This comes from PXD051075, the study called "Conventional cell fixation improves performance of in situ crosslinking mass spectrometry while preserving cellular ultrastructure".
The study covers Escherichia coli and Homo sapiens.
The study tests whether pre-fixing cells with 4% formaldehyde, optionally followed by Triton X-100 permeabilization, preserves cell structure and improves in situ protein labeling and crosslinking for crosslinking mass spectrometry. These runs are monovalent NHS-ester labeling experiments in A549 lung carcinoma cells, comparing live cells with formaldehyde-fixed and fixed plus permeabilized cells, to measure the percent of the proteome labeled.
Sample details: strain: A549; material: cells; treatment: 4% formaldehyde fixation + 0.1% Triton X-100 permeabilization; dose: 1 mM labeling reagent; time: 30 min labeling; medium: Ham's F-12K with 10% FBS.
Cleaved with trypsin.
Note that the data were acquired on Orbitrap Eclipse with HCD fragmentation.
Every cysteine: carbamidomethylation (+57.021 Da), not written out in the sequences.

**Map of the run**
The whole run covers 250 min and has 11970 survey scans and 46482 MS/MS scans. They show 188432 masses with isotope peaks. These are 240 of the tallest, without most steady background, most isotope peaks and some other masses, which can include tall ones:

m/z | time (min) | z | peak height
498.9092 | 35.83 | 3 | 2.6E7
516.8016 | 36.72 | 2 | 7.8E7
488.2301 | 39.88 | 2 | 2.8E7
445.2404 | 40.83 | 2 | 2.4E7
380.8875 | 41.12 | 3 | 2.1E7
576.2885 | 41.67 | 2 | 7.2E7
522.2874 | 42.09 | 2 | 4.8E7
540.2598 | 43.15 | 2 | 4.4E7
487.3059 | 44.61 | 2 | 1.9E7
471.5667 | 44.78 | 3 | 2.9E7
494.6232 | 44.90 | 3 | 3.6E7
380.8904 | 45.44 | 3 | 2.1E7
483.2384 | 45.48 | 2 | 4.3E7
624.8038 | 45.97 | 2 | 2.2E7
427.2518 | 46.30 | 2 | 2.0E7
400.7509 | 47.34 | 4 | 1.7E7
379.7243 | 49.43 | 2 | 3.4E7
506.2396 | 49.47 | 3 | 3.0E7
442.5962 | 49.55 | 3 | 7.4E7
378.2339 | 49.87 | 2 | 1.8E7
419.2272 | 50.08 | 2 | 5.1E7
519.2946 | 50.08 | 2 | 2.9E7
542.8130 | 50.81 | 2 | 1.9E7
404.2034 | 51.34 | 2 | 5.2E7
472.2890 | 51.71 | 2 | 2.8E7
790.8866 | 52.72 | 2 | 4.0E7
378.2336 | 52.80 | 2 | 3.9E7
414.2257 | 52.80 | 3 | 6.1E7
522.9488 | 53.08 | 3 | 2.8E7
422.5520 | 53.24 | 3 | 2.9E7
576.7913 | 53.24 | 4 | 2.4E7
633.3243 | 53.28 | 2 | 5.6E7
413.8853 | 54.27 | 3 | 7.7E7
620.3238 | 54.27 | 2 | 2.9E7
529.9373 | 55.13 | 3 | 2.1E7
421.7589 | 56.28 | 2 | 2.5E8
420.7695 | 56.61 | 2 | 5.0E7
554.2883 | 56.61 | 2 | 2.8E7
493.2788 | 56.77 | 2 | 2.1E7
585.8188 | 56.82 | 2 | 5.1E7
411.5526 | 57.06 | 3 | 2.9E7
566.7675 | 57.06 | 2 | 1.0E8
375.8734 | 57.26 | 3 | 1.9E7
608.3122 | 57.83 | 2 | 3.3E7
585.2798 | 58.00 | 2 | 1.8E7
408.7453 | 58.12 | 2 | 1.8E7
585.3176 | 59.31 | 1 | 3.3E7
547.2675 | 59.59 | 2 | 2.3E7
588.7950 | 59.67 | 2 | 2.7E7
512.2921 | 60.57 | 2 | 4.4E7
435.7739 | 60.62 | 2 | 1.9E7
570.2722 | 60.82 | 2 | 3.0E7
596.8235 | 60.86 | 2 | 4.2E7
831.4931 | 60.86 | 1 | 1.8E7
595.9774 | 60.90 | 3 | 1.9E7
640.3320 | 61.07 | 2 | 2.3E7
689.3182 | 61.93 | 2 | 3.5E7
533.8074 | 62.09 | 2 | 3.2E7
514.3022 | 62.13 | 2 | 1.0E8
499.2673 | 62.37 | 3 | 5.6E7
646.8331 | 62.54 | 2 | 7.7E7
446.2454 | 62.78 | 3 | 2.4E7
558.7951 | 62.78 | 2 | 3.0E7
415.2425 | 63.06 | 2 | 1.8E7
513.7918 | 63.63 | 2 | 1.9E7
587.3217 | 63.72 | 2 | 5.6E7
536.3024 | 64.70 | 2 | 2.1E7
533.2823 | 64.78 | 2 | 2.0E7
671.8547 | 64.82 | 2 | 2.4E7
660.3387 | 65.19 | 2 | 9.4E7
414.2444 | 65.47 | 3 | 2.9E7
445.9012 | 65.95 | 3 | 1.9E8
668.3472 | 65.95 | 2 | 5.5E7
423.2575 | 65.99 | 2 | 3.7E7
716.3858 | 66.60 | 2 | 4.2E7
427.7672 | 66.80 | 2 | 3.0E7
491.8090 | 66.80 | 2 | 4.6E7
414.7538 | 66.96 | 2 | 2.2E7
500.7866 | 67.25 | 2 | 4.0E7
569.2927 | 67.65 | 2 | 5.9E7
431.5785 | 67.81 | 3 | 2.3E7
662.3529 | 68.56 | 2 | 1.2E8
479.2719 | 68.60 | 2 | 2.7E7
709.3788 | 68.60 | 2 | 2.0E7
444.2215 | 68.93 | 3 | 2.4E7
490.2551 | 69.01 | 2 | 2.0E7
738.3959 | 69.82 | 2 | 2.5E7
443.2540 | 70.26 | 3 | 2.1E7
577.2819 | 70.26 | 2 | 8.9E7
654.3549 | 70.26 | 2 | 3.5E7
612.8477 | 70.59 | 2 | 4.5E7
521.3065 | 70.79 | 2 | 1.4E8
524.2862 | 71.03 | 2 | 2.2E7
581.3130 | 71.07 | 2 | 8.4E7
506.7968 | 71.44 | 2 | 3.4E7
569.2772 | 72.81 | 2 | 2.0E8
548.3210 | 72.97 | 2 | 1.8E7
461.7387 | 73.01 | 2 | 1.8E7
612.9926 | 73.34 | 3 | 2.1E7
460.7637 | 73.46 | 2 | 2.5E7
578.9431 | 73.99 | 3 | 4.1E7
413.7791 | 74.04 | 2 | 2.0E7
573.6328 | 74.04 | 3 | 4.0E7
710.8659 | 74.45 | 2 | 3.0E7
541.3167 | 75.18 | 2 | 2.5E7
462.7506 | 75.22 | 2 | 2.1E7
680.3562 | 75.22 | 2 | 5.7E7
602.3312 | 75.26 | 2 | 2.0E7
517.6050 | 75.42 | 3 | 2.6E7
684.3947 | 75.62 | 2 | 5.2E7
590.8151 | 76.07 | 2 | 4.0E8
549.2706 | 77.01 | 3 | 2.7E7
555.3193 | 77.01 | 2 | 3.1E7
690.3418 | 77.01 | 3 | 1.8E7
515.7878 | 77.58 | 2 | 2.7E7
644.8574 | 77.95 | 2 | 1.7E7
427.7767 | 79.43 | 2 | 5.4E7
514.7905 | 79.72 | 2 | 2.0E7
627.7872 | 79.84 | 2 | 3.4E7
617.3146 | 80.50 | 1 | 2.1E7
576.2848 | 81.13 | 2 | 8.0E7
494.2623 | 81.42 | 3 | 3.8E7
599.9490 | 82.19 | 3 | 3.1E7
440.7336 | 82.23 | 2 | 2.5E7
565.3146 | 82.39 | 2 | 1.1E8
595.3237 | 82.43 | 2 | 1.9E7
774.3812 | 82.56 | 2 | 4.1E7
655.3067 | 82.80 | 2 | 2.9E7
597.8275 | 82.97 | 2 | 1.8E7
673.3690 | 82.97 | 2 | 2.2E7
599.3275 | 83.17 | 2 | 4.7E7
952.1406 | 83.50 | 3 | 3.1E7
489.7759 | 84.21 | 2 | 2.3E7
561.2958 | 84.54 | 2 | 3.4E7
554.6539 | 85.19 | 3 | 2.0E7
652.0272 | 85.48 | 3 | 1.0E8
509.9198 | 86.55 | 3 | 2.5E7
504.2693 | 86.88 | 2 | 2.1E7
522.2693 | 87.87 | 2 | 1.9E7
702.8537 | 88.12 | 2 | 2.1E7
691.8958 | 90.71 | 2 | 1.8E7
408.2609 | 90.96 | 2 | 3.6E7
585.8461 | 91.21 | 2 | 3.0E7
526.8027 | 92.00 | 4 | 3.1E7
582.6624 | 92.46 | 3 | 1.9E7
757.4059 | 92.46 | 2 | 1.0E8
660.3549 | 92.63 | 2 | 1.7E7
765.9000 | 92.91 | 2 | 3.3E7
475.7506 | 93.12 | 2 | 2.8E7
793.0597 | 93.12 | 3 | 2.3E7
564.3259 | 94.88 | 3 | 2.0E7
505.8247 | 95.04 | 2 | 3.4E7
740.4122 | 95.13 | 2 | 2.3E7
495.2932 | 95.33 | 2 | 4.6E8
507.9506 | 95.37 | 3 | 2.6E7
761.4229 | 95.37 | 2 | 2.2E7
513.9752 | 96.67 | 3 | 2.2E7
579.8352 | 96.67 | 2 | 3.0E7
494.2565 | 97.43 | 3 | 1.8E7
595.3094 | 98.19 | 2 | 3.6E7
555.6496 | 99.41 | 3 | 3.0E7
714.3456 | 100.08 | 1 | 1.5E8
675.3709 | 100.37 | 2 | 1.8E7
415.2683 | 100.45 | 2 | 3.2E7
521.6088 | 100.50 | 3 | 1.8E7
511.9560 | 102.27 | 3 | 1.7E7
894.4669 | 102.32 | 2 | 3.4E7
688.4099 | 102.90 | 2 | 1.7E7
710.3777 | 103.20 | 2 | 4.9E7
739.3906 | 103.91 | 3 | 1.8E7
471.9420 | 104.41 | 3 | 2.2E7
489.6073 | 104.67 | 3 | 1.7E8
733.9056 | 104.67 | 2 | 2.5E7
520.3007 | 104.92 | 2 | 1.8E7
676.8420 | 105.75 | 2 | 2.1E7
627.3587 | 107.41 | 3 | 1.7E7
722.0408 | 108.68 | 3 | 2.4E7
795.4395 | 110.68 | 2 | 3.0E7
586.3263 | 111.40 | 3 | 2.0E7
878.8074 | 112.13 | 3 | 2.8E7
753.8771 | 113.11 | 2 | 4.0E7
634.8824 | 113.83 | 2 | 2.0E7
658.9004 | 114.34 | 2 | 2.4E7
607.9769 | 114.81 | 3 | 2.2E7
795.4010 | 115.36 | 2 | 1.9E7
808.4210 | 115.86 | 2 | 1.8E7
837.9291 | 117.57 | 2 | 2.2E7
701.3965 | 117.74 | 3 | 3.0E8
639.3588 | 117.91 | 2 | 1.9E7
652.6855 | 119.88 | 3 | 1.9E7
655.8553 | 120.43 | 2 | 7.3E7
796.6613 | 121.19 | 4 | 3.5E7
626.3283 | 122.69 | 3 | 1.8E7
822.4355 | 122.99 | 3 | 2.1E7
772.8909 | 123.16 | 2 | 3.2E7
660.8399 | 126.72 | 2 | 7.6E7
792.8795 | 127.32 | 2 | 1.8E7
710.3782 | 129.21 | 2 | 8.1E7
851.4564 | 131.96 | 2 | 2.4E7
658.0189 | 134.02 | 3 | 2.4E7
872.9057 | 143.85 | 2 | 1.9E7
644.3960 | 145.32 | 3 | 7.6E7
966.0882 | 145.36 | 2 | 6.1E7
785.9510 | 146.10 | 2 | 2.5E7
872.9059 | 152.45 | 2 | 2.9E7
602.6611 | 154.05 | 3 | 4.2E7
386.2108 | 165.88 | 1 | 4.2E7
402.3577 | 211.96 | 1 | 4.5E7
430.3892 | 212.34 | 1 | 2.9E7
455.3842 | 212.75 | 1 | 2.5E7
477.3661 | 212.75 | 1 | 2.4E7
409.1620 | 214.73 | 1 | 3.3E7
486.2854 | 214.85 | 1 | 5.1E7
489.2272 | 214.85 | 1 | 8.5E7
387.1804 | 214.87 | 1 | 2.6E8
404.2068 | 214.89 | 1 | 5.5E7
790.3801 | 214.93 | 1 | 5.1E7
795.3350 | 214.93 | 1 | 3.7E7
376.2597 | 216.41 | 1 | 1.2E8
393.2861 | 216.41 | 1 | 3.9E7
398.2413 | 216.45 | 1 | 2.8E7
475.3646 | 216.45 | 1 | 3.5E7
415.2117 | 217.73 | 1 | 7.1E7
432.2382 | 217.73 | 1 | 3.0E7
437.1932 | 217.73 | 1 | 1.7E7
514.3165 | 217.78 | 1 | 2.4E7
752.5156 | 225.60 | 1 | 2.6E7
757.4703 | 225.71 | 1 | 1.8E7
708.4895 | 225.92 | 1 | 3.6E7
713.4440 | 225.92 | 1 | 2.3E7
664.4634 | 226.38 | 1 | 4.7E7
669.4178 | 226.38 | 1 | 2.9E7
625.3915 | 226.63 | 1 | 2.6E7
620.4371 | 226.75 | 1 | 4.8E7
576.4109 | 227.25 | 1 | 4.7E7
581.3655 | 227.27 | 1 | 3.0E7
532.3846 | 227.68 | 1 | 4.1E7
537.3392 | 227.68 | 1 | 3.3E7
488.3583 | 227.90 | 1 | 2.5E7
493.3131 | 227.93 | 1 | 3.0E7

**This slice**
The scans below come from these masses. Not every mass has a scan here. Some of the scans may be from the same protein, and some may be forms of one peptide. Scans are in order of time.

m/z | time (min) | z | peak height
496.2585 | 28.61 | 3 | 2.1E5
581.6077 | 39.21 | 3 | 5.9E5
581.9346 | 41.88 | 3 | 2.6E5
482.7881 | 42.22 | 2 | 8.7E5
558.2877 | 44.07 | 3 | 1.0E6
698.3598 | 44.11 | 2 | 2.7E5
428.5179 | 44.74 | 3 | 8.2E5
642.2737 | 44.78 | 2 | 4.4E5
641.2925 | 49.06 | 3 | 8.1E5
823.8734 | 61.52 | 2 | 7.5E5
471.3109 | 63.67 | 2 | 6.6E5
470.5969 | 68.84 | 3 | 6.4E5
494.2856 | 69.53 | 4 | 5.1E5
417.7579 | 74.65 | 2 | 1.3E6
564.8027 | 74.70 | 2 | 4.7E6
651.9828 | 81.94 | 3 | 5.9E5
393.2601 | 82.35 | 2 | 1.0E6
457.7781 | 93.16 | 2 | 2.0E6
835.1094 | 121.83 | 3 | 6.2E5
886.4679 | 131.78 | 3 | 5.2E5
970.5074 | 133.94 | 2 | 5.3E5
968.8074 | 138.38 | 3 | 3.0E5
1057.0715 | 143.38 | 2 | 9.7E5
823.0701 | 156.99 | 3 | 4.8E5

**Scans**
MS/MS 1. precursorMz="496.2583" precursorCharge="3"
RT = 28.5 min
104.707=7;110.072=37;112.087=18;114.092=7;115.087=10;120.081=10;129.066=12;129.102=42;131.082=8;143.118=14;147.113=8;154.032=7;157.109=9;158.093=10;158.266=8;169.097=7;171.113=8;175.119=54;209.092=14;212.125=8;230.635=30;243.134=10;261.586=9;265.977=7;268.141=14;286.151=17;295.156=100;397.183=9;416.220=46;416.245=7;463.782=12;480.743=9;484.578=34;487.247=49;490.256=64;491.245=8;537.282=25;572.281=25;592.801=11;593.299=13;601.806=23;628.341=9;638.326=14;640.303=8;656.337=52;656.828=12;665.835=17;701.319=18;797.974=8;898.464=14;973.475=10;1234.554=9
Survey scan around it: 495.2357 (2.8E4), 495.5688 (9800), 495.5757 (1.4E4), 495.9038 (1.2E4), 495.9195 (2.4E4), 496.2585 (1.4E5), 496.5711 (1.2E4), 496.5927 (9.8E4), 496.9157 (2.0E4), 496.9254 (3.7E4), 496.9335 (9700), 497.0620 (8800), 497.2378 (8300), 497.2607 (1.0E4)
Putative peptide: QRELEIEERER (high, 99%)
Fragment annotation: 112.087 (immonium R-NH3), 157.109 (y1-H2O), 158.093 (y1-NH3), 175.119 (y1), 230.635 (y3 2+), 243.134 (int. EL), 268.141 (b2-NH3), 286.151 (y2-H2O), 295.156 (y4 2+), 397.183 (b3-NH3), 416.220 (y6 2+), 480.743 (y7 2+), 490.256 (p-H2O 3+), 537.282 (y8 2+), 572.281 (y4-NH3), 592.801 (y9-H2O 2+), 593.299 (y9-H2O 2+ isotope), 601.806 (y9 2+), 628.341 (a5), 638.326 (b5-H2O), 656.337 (b5), 656.828 (b10 2+), 701.319 (y5-NH3), 898.464 (b7)

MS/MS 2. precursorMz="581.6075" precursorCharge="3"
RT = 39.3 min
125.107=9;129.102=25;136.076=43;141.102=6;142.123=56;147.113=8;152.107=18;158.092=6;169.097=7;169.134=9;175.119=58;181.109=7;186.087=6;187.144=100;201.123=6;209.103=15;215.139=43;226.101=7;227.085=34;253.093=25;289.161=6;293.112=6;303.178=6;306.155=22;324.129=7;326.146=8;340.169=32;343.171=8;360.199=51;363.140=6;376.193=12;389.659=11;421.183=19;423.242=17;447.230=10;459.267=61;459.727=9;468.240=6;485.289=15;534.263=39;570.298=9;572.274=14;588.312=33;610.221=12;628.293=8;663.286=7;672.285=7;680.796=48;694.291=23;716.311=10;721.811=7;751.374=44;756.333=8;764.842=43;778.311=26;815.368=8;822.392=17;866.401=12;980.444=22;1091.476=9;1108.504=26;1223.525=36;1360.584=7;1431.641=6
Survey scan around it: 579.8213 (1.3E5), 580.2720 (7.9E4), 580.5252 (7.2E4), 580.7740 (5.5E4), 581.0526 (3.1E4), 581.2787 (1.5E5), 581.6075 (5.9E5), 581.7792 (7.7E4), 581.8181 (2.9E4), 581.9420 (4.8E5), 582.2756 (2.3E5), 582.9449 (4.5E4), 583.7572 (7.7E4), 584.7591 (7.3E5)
Putative peptide: ITPAHDQNDYEVGQR (high, 99%)
Fragment annotation: 136.076 (immonium Y), 141.102 (int. PA-CO), 158.092 (y1-NH3), 169.097 (int. PA), 175.119 (y1), 181.109 (int. AH-CO), 186.087 (int. GQ), 187.144 (a2), 209.103 (int. AH), 215.139 (b2), 253.093 (int. HD), 293.112 (int. YE), 303.178 (y2), 306.155 (int. PAH), 324.129 (int. AHD), 343.171 (y3-NH3), 360.199 (y3), 376.193 (y6 2+), 421.183 (int. PAHD), 459.267 (y4), 570.298 (y5-H2O), 588.312 (y5), 663.286 (int. PAHDQN), 672.285 (y11-NH3 2+), 680.796 (y11 2+), 716.311 (y12 2+), 751.374 (y6), 756.333 (y13-NH3 2+), 764.842 (y13 2+), 815.368 (y14 2+), 866.401 (y7), 980.444 (y8), 1091.476 (y9-NH3), 1108.504 (y9), 1223.525 (y10), 1360.584 (y11)

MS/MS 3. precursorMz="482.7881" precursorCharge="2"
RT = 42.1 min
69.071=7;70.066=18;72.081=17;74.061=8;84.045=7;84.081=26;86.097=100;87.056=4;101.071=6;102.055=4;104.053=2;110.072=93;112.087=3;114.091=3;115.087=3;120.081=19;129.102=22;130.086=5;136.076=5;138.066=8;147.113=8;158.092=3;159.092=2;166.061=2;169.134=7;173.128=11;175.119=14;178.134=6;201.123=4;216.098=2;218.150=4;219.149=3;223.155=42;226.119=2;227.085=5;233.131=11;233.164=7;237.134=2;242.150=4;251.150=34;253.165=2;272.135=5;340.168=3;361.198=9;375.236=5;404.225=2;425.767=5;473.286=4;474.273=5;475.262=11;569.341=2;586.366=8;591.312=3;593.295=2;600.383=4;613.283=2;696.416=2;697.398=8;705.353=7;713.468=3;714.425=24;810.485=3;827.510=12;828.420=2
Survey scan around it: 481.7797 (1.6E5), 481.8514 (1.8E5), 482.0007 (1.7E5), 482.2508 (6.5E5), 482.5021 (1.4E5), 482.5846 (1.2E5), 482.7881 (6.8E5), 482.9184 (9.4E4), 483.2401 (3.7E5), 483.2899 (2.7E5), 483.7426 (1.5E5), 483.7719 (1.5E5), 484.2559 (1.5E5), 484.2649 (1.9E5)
Putative peptide: HLQLGLQR (medium, 65%); HLLQGLQR (very low, 10%); another sequence or form (very low, 25%)
Fragment annotation under the best match: 84.045 (immonium Q-NH3), 86.097 (immonium L/I), 101.071 (immonium Q), 110.072 (immonium H), 112.087 (immonium R-NH3), 158.092 (y1-NH3), 175.119 (y1), 223.155 (a2), 242.150 (int. LQ), 251.150 (b2), 361.198 (b3-H2O), 473.286 (y4), 474.273 (p-NH3 2+), 475.262 (b4-NH3), 569.341 (y5-NH3), 586.366 (y5), 697.398 (y6-NH3), 714.425 (y6), 810.485 (y7-NH3), 827.510 (y7)

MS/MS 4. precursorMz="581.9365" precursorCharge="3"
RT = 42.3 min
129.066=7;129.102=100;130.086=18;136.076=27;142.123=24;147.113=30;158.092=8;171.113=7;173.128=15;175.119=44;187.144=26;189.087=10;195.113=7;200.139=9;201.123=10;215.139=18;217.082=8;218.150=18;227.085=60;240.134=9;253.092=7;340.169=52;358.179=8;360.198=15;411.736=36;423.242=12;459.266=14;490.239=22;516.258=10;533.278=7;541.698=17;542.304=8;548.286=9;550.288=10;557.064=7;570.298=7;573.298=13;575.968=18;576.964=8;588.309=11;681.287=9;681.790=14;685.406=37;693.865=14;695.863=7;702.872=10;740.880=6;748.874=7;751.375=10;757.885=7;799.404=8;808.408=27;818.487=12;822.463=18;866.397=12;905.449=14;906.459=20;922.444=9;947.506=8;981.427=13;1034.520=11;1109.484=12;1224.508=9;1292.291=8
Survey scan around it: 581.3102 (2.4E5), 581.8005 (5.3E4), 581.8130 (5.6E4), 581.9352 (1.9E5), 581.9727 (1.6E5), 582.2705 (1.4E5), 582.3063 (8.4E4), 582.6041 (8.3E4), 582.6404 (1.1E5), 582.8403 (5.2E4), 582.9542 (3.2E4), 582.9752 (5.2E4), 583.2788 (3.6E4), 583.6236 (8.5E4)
Compared with scan 2, this peptide measures about 0.99 Da heavier. Shared peaks include scan 2's b2, y1, y3, y4, y5, y6 and y7. Shifted by that mass, divided by the ion's charge: that scan's y8 to 981.427, y9 to 1109.484, y10 to 1224.508, y11 2+ to 681.287.
Putative peptide: ITPAHDQN(deam)DYEVGQR (high, 99%)
Fragment annotation: 136.076 (immonium Y), 158.092 (y1-NH3), 175.119 (y1), 187.144 (a2), 215.139 (b2), 360.198 (y3), 459.266 (y4), 570.298 (y5-H2O), 588.309 (y5), 681.287 (y11 2+), 681.790 (y11 2+ isotope), 751.375 (y6), 866.397 (y7), 981.427 (y8), 1109.484 (y9), 1224.508 (y10)

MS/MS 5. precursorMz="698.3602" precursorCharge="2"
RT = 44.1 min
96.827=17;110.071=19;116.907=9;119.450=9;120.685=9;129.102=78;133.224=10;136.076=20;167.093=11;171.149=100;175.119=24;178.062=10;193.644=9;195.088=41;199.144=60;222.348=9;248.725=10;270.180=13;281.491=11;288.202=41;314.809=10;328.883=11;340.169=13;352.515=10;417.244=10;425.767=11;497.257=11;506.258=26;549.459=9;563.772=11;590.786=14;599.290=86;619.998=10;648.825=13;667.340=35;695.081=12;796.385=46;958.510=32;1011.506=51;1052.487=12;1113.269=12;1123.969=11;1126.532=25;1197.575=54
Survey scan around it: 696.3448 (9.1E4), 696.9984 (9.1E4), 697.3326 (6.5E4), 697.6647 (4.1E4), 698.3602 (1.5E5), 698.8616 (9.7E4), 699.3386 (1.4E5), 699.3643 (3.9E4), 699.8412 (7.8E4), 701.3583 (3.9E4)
Putative peptide: VVAN(deam)SKESYELR (high, 99%)
Fragment annotation: 136.076 (immonium Y), 171.149 (a2), 175.119 (y1), 199.144 (b2), 270.180 (b3), 288.202 (y2), 417.244 (y3), 497.257 (y8-H2O 2+), 506.258 (y8 2+), 563.772 (y9 2+), 599.290 (y10 2+), 648.825 (y11 2+), 667.340 (y5), 796.385 (y6), 1011.506 (y8), 1126.532 (y9), 1197.575 (y10)

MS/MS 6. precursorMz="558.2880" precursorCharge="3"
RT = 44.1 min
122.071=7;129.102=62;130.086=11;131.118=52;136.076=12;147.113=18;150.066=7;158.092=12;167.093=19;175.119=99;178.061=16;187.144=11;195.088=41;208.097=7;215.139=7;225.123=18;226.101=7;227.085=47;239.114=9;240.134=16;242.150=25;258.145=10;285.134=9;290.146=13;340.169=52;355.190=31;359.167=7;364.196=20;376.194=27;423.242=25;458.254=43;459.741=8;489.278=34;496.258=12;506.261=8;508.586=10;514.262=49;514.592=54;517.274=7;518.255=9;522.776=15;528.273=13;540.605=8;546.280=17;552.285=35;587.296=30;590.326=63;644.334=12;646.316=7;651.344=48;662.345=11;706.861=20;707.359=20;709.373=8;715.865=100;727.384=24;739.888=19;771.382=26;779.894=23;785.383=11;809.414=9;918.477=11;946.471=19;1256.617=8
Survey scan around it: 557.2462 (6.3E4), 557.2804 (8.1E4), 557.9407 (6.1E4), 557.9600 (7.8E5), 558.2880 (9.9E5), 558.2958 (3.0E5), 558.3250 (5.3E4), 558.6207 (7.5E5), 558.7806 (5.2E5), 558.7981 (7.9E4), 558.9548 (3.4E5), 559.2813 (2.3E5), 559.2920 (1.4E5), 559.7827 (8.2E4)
Putative peptide: LQEKEELRELNDR via the M+1 peak (fairly high, 85%); another sequence or form (very low, 15%)
Fragment annotation: 158.092 (y1-NH3), 175.119 (y1), 225.123 (b2-NH3), 240.134 (int. EK-H2O), 242.150 (b2), 258.145 (int. EK), 290.146 (y2), 458.254 (y7 2+), 514.262 (y8-NH3 2+), 517.274 (y4), 522.776 (y8 2+), 552.285 (p-NH3 3+), 587.296 (y9 2+), 646.316 (y5), 651.344 (y10 2+), 706.861 (y11-H2O 2+), 707.359 (y11-H2O 2+ isotope), 715.865 (y11 2+), 771.382 (y12-NH3 2+), 779.894 (y12 2+), 785.383 (y6-NH3)

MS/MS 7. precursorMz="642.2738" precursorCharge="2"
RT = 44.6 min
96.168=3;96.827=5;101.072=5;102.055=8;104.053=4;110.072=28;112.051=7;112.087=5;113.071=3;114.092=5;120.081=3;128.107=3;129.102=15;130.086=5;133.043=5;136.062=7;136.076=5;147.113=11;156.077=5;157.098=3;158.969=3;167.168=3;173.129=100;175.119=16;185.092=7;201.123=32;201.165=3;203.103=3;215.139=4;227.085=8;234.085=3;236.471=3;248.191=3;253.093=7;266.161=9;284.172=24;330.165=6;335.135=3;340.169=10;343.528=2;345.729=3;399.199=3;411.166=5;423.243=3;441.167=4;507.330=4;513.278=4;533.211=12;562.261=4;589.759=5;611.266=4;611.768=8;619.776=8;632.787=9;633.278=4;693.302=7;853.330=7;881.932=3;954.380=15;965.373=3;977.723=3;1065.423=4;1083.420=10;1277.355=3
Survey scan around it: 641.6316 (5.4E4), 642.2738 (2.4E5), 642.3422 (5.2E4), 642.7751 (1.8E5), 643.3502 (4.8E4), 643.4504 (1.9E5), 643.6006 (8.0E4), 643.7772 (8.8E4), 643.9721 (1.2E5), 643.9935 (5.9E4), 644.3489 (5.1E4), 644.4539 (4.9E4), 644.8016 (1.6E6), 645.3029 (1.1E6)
Putative peptide: SLETCMYDHK (high, 99%)
Fragment annotation: 102.055 (immonium E), 104.053 (immonium M), 110.072 (immonium H), 129.102 (y1-H2O), 130.086 (y1-NH3), 133.043 (immonium C(cam)), 136.076 (immonium Y), 147.113 (y1), 173.129 (a2), 201.123 (b2), 253.093 (int. DH), 266.161 (y2-H2O), 284.172 (y2), 330.165 (b3), 399.199 (y3), 533.211 (y8-H2O 2+), 562.261 (y4), 693.302 (y5), 853.330 (y6), 954.380 (y7), 1083.420 (y8)

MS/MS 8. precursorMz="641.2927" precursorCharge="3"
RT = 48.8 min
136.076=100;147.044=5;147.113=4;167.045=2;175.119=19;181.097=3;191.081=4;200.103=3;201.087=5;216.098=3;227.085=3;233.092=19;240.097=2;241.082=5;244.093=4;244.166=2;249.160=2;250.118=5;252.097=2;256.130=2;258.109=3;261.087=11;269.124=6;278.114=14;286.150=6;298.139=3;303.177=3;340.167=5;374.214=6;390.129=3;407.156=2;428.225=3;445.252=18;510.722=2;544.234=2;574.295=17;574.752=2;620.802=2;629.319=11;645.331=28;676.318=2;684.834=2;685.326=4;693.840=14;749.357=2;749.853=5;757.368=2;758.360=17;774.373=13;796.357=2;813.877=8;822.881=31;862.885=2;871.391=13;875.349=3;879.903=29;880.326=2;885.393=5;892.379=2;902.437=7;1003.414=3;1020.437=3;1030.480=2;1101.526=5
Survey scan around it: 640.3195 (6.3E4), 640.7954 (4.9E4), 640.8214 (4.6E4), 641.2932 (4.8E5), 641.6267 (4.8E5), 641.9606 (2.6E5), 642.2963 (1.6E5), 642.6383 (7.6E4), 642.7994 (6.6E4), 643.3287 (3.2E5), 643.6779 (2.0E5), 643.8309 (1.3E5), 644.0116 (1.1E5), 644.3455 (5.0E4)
Putative peptide: YNEEERAQQEAEAAQR (high, 99%)
Fragment annotation: 136.076 (immonium Y), 175.119 (y1), 200.103 (int. AQ), 201.087 (int. EA), 216.098 (int. NE-CO), 240.097 (int. QE-H2O), 244.093 (int. NE), 250.118 (a2), 258.109 (int. QE), 261.087 (b2-NH3), 278.114 (b2), 286.150 (y2-NH3), 303.177 (y2), 374.214 (y3), 390.129 (b3-NH3), 407.156 (b3), 428.225 (y4-NH3), 445.252 (y4), 510.722 (b8 2+), 544.234 (int. EEER), 574.295 (y5), 574.752 (b9 2+), 620.802 (y11-NH3 2+), 629.319 (y11 2+), 645.331 (y6), 684.834 (y12-H2O 2+), 685.326 (y12-NH3 2+), 693.840 (y12 2+), 749.357 (y13-H2O 2+), 749.853 (y13-NH3 2+), 758.360 (y13 2+), 774.373 (y7), 813.877 (y14-H2O 2+), 822.881 (y14 2+), 871.391 (y15-NH3 2+), 875.349 (b7-NH3), 879.903 (y15 2+), 892.379 (b7), 902.437 (y8), 1003.414 (b8-NH3), 1020.437 (b8), 1101.526 (y10)

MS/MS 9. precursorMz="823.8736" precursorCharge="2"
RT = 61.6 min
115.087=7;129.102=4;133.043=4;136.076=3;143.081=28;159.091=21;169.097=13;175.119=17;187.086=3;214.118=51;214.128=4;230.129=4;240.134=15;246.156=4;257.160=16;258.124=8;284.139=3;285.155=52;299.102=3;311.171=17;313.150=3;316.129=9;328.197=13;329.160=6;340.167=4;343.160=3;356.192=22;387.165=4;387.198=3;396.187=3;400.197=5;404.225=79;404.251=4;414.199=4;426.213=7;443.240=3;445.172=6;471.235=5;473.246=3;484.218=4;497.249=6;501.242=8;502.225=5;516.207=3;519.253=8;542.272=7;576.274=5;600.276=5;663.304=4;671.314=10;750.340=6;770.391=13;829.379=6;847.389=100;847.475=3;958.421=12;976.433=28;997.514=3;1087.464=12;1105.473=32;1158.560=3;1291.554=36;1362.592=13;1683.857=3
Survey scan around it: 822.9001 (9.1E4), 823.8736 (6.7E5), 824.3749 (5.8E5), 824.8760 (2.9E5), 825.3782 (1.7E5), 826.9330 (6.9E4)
Putative peptide: AAAAAWEEPSSGN(deam)GTAR (high, 99%)
Fragment annotation: 115.087 (a2), 143.081 (b2), 159.091 (immonium W), 175.119 (y1), 214.118 (b3), 230.129 (int. AW-CO), 246.156 (y2), 257.160 (a4), 258.124 (int. AW), 285.155 (b4), 316.129 (int. WE), 328.197 (a5), 329.160 (int. AAW), 356.192 (b5), 387.165 (int. AWE), 387.198 (y4-NH3), 400.197 (int. AAAW), 404.225 (y4), 445.172 (int. WEE), 501.242 (y5-H2O), 502.225 (y5-NH3), 516.207 (int. AWEE), 519.253 (y5), 542.272 (b6), 576.274 (y6), 663.304 (y7), 671.314 (b7), 750.340 (y8), 829.379 (y9-H2O), 847.389 (y9), 958.421 (y10-H2O), 976.433 (y10), 1087.464 (y11-H2O), 1105.473 (y11), 1291.554 (y12), 1362.592 (y13)

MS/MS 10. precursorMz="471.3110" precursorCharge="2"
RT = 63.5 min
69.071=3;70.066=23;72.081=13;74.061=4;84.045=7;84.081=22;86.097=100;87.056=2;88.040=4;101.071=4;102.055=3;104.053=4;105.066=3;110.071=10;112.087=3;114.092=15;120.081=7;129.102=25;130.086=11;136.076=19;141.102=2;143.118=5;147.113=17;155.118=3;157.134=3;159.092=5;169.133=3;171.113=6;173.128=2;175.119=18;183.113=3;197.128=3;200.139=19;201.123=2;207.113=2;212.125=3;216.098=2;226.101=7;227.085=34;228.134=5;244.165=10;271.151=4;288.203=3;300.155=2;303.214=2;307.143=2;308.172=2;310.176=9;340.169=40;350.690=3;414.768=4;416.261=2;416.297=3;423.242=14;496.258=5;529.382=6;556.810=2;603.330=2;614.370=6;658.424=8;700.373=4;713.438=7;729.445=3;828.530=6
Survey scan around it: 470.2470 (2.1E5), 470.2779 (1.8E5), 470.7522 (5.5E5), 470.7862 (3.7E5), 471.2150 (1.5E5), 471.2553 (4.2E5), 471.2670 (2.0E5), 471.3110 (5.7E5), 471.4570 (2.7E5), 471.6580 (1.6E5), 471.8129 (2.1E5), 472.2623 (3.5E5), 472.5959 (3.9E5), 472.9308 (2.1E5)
Putative peptide: IGIEIIKR (high, 99%)
Fragment annotation: 84.045 (immonium E-H2O), 84.081 (immonium K-NH3), 86.097 (immonium L/I), 102.055 (immonium E), 112.087 (immonium R-NH3), 143.118 (a2), 171.113 (b2), 175.119 (y1), 300.155 (int. GIE), 303.214 (y2), 414.768 (y7 2+), 416.297 (y3), 529.382 (y4), 658.424 (y5), 828.530 (y7)

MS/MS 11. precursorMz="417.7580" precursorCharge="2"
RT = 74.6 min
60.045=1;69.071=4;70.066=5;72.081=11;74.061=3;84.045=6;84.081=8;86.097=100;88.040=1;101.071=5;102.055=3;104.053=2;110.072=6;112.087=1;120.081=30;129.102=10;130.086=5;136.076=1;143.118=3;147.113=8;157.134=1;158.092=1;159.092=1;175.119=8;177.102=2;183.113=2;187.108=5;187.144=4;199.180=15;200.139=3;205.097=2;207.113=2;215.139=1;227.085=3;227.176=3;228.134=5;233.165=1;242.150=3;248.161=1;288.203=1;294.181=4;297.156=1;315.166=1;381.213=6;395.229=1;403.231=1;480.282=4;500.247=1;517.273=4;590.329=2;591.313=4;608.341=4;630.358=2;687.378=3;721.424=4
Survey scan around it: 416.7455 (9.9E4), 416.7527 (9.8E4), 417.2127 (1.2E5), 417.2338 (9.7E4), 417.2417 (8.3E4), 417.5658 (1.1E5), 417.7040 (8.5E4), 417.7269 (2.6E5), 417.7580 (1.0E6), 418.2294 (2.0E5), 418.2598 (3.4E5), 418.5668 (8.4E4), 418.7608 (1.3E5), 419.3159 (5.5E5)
Putative peptide: ILQVSFK (high, 99%)
Fragment annotation: 60.045 (immonium S), 72.081 (immonium V), 84.045 (immonium Q-NH3), 84.081 (immonium K-NH3), 86.097 (immonium L/I), 101.071 (immonium Q), 120.081 (immonium F), 129.102 (y1-H2O), 130.086 (y1-NH3), 147.113 (y1), 187.108 (int. VS), 199.180 (a2), 200.139 (int. QV-CO), 227.176 (b2), 228.134 (int. QV), 242.150 (int. LQ), 294.181 (y2), 297.156 (int. QVS-H2O), 315.166 (int. QVS), 381.213 (y3), 480.282 (y4), 590.329 (y5-H2O), 591.313 (y5-NH3), 608.341 (y5), 721.424 (y6)
Further peaks fit a co-eluting peptide: FGLNIDR, charge 2, m/z 417.73; its peaks: 175.119 (y1), 205.097 (b2), 403.231 (y3), 517.273 (y4), 630.358 (y5), 687.378 (y6)

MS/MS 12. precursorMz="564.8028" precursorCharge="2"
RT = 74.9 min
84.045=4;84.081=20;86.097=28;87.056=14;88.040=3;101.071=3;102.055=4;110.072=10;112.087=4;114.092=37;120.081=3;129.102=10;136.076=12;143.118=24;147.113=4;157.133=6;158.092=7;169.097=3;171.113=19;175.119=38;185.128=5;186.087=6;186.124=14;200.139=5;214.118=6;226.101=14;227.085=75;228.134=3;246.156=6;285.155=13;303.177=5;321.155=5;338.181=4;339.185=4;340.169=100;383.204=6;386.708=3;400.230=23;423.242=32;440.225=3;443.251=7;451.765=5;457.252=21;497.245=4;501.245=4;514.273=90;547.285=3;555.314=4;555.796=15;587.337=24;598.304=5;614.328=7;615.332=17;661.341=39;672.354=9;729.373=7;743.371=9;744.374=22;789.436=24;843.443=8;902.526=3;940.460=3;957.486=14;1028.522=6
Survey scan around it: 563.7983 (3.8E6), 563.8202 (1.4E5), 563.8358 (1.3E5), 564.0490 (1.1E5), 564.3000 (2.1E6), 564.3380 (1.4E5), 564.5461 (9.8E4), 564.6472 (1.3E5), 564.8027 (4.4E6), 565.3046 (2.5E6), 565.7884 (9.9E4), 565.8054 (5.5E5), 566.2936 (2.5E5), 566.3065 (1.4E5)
Putative peptide: LWQLMGPAGR (fairly high, 90%)
Fragment annotation: 84.045 (immonium Q-NH3), 86.097 (immonium L/I), 101.071 (immonium Q), 112.087 (immonium R-NH3), 158.092 (y1-NH3), 175.119 (y1), 303.177 (y3), 383.204 (y4-NH3), 400.230 (y4), 440.225 (y5-NH3), 457.252 (y5), 555.796 (p-H2O 2+), 672.354 (b5), 729.373 (b6)
Further peaks fit a co-eluting peptide: VANVELYYR, charge 2, m/z 563.80; its peaks: 171.113 (b2), 285.155 (b3), 338.181 (y2), 501.245 (y3), 614.328 (y4), 743.371 (y5)

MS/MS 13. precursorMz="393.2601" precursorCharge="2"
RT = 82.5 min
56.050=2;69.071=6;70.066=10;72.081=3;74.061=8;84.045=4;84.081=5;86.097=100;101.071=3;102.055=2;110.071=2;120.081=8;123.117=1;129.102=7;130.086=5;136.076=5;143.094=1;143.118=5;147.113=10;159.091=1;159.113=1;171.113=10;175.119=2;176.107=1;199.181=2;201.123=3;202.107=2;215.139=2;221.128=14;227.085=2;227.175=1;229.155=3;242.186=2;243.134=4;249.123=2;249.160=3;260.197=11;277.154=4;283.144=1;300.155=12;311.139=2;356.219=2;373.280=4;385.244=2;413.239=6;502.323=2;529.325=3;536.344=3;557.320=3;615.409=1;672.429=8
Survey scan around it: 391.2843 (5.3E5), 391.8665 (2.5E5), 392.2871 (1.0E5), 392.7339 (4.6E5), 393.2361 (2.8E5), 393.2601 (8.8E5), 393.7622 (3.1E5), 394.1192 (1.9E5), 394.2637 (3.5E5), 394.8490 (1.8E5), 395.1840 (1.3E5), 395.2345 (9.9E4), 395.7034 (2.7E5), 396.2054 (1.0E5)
Compared with scan 10, the neutral mass is about 156.10 Da lighter. Recurring here: that scan's b2. Moved by the same mass: scan 10's y2 to 147.113 (y1 here), y3 to 260.197 (y2 here), y4 to 373.280 (y3 here), y5 to 502.323 (y4 here), y7 to 672.429 (y6 here).
Putative peptide: IGIEIIK (high, 99%)
Fragment annotation: 84.045 (immonium E-H2O), 84.081 (immonium K-NH3), 86.097 (immonium L/I), 102.055 (immonium E), 129.102 (y1-H2O), 130.086 (y1-NH3), 143.118 (a2), 147.113 (y1), 171.113 (b2), 199.181 (int. II-CO), 215.139 (int. IE-CO), 227.175 (int. II), 242.186 (y2-H2O), 243.134 (int. IE), 260.197 (y2), 300.155 (int. GIE), 356.219 (int. IEI), 373.280 (y3), 385.244 (a4), 413.239 (b4), 502.323 (y4), 615.409 (y5), 672.429 (y6)

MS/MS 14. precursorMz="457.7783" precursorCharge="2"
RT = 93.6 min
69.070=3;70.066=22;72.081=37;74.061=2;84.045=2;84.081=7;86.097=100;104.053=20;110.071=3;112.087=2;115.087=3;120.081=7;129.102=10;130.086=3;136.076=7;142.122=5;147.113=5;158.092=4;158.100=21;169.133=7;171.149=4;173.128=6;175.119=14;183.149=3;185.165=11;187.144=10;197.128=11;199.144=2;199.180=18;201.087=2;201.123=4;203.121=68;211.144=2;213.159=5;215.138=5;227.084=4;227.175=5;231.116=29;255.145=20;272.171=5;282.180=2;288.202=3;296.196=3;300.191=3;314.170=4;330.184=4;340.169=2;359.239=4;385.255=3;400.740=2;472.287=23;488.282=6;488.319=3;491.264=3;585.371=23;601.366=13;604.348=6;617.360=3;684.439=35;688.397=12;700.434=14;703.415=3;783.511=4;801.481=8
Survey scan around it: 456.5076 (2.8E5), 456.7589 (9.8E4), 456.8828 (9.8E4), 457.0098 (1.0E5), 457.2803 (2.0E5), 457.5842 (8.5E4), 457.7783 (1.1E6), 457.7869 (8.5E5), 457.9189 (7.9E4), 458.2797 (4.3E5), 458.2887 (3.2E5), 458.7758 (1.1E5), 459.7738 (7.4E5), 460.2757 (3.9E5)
Putative peptide: MVVLSLPR (high, 99%)
Fragment annotation: 70.066 (immonium P), 72.081 (immonium V), 86.097 (immonium L/I), 104.053 (immonium M), 112.087 (immonium R-NH3), 158.092 (y1-NH3), 171.149 (int. VV-CO), 173.128 (int. LS-CO), 175.119 (y1), 183.149 (int. LP-CO), 185.165 (int. VL-CO), 199.144 (int. VV), 201.123 (int. LS), 203.121 (a2), 211.144 (int. LP), 213.159 (int. VL), 231.116 (b2), 255.145 (y2-NH3), 272.171 (y2), 282.180 (int. VLS-H2O), 300.191 (int. VLS), 330.184 (b3), 385.255 (y3), 472.287 (y4), 585.371 (y5), 684.439 (y6), 783.511 (y7)

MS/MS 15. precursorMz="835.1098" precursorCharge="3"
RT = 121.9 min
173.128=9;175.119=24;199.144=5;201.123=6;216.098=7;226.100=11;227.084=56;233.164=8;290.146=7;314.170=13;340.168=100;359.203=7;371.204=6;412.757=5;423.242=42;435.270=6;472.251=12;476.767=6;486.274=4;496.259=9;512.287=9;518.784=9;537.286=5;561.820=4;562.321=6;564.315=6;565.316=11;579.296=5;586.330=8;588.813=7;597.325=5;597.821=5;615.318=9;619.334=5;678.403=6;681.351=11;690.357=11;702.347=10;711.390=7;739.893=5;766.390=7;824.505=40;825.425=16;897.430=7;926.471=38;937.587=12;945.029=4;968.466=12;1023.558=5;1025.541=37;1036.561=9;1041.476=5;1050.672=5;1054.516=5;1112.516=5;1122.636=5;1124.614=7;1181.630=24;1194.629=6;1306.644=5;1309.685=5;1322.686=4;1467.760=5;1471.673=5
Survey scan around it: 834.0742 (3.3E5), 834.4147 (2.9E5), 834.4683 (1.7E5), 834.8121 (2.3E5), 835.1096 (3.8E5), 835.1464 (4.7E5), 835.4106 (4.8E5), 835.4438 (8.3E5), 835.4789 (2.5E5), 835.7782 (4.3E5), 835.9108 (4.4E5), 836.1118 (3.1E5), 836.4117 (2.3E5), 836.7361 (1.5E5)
Putative peptide: unassigned

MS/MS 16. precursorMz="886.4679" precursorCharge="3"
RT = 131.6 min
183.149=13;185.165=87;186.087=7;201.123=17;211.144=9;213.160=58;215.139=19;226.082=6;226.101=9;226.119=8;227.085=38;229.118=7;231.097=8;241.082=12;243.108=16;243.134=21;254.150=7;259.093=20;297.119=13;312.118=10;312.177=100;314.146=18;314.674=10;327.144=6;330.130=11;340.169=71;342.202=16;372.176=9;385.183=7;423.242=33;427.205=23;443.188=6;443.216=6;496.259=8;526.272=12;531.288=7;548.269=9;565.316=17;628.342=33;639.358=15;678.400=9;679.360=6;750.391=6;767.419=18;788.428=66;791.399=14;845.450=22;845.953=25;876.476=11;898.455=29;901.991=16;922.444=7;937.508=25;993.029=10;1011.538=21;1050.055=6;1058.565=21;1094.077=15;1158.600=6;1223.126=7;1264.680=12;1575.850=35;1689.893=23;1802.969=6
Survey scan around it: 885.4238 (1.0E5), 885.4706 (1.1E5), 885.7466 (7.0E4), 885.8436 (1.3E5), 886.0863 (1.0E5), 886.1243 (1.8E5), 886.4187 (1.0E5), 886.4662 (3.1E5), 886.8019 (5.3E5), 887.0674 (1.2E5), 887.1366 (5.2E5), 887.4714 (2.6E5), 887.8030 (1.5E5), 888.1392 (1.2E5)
Putative peptide: EVTGVSAPTVTVFISSSLNTFRSEK via the M+1 peak (very low, 30%); EIIFTSGATESNNIAIKGVARFYR (very low, 20%); another sequence or form (low, 50%)
Fragment annotation under the best match: 201.123 (a2), 229.118 (b2), 750.391 (y6-NH3), 767.419 (y6), 1575.850 (b16)

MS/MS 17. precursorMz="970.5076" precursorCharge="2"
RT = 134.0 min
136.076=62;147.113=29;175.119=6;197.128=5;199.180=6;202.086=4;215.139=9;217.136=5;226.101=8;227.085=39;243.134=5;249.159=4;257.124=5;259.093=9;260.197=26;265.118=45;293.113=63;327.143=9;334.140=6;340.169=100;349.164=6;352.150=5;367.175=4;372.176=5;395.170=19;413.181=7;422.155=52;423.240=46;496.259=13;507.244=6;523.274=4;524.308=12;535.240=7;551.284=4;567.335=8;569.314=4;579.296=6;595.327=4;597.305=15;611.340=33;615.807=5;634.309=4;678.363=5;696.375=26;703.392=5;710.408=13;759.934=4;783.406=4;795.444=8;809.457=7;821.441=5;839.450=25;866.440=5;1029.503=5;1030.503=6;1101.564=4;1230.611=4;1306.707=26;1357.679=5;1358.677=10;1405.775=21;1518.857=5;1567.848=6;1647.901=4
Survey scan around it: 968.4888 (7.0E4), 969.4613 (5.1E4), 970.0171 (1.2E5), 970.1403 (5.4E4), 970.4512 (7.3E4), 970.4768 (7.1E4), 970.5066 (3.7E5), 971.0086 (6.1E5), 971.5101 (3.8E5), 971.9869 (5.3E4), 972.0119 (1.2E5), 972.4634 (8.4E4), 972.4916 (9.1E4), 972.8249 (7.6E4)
Putative peptide: no peptide assigned

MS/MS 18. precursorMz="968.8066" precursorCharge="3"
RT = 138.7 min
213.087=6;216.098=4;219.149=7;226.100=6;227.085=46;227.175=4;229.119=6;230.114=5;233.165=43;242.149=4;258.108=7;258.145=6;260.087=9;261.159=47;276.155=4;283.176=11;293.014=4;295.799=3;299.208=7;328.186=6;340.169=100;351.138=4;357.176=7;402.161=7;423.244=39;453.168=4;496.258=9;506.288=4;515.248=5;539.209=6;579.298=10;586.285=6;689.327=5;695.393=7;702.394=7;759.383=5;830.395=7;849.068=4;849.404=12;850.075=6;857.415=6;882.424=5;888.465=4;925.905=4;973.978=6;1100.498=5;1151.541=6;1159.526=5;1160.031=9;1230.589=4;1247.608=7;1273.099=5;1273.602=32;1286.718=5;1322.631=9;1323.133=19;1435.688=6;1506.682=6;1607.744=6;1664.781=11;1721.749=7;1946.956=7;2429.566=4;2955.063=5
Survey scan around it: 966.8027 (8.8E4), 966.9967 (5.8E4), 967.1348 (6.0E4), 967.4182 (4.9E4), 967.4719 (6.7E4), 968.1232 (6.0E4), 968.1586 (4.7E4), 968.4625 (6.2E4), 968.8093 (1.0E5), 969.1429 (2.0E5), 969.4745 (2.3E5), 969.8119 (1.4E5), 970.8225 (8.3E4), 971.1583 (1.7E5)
Putative peptide: unidentified

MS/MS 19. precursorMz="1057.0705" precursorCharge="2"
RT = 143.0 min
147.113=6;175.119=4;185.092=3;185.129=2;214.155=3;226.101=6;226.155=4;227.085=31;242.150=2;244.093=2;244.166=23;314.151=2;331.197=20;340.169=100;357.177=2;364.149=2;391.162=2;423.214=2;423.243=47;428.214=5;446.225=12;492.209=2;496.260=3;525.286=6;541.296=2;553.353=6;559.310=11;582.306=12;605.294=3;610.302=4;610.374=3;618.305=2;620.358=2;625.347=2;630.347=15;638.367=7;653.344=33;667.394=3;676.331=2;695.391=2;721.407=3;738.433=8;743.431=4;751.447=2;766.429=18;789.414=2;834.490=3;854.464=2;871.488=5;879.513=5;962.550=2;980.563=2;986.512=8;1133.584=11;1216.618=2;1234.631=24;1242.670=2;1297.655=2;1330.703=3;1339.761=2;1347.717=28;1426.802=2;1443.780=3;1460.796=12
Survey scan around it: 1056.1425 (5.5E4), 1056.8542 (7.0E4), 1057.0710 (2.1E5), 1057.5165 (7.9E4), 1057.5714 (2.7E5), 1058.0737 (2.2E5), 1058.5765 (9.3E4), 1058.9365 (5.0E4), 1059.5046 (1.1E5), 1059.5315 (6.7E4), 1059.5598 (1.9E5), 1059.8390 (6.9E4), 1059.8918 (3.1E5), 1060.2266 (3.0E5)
Putative peptide: RSTIFPNM(ox)IGTLIAVHNGR (low, 45%); RSTIFPNM(ox)IGLTIAVHNGR (very low, 30%); another sequence or form (very low, 25%)
Fragment annotation under the best match: 175.119 (y1), 582.306 (y5), 653.344 (y6), 766.429 (y7), 879.513 (y8), 962.550 (y9-H2O), 980.563 (y9), 1133.584 (b10), 1216.618 (b11-H2O), 1234.631 (b11), 1330.703 (b12-NH3), 1347.717 (b12), 1443.780 (b13-NH3), 1460.796 (b13)

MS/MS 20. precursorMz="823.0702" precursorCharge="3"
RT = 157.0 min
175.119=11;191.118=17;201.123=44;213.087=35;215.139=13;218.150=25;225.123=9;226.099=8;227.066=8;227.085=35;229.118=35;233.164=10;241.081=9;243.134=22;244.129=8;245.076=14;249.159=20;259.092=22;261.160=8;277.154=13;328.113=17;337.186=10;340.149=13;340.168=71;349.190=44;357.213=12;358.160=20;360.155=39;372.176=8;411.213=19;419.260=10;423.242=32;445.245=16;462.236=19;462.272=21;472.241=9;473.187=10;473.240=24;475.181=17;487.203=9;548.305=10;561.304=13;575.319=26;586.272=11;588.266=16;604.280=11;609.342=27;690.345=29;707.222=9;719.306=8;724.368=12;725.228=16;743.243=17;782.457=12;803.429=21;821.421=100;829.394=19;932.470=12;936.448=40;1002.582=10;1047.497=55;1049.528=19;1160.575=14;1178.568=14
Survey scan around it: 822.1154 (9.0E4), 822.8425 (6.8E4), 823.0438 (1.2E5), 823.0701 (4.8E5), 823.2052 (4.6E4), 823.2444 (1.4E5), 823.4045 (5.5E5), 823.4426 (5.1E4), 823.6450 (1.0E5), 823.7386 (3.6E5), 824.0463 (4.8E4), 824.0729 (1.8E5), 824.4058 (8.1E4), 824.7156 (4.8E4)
Putative peptide: AFKDIDIEDLEELDPDFIMAK (high, 99%)
Fragment annotation: 191.118 (a2), 201.123 (y2-NH3), 213.087 (int. DP), 215.139 (int. IE-CO), 218.150 (y2), 225.123 (int. IE-H2O), 227.066 (int. ED-H2O), 229.118 (int. DI), 233.164 (int. FI-CO), 241.081 (int. EE-H2O), 243.134 (int. IE), 244.129 (int. KD), 245.076 (int. ED), 259.092 (int. EE), 261.160 (int. FI), 328.113 (int. DPD), 340.149 (int. DIE-H2O), 349.190 (y3), 357.213 (int. KDI), 358.160 (int. DIE), 360.155 (int. PDF), 372.176 (int. LEE), 411.213 (y7 2+), 445.245 (y4-NH3), 462.236 (b4), 462.272 (y4), 472.241 (int. KDID), 473.187 (int. DIED), 473.240 (int. PDFI), 475.181 (int. DPDF), 487.203 (int. EDLE), 575.319 (b5), 604.280 (int. PDFIM), 609.342 (y5), 690.345 (b6), 724.368 (y6), 803.429 (b7), 821.421 (y7), 932.470 (b8), 936.448 (y8), 1047.497 (b9), 1049.528 (y9), 1160.575 (b10), 1178.568 (y10)

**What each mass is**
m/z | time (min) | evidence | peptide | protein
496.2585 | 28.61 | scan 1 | QRELEIEERER | EIF3A
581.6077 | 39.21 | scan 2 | ITPAHDQNDYEVGQR | VARS1
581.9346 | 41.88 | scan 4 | ITPAHDQN(deam)DYEVGQR | VARS1
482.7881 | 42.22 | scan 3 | HLQLGLQR (uncertain) | -
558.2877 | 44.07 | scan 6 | LQEKEELRELNDR via the M+1 peak | LMNB1 (or a close relative)
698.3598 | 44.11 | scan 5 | VVAN(deam)SKESYELR | RPL22
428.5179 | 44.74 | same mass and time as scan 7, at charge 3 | SLETCMYDHK | DYNC1H1
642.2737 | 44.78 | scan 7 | SLETCMYDHK | DYNC1H1
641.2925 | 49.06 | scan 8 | YNEEERAQQEAEAAQR | TBCB
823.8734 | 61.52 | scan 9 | AAAAAWEEPSSGN(deam)GTAR | RCC2
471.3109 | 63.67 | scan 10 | IGIEIIKR | HSPD1
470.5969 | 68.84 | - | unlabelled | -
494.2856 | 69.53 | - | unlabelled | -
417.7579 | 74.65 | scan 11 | ILQVSFK | ELAVL1
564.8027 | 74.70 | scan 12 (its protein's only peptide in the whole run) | LWQLMGPAGR | ADM2 (rests on one peptide)
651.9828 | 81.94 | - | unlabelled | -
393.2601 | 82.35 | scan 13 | IGIEIIK | HSPD1 (or a close relative)
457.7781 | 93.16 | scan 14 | MVVLSLPR | DYNC1H1
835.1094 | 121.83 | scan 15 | unlabelled | -
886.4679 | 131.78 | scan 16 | EVTGVSAPTVTVFISSSLNTFRSEK via the M+1 peak (only a guess) | TBCB, if the peptide is right
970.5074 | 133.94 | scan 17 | unlabelled | -
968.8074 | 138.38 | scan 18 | unlabelled | -
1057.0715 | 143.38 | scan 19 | RSTIFPNM(ox)IGTLIAVHNGR (only a guess) | -
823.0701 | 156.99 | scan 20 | AFKDIDIEDLEELDPDFIMAK | EIF3A

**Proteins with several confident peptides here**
- Scans 1 and 20: 2 peptides of Eukaryotic translation initiation factor 3 subunit A (EIF3A, Q14152). These scans cover residues 652-672 and 860-870 of its 1382 residues.
- Scans 7 and 14: 2 peptides of Cytoplasmic dynein 1 heavy chain 1 (DYNC1H1, Q14204). These scans cover residues 863-872 and 991-998 of its 4646 residues.
- Scans 10 and 13: 2 peptides of 60 kDa heat shock protein, mitochondrial (HSPD1, P10809). These scans cover residues 463-470 of its 573 residues. 1 of the peptides could also come from a close relative.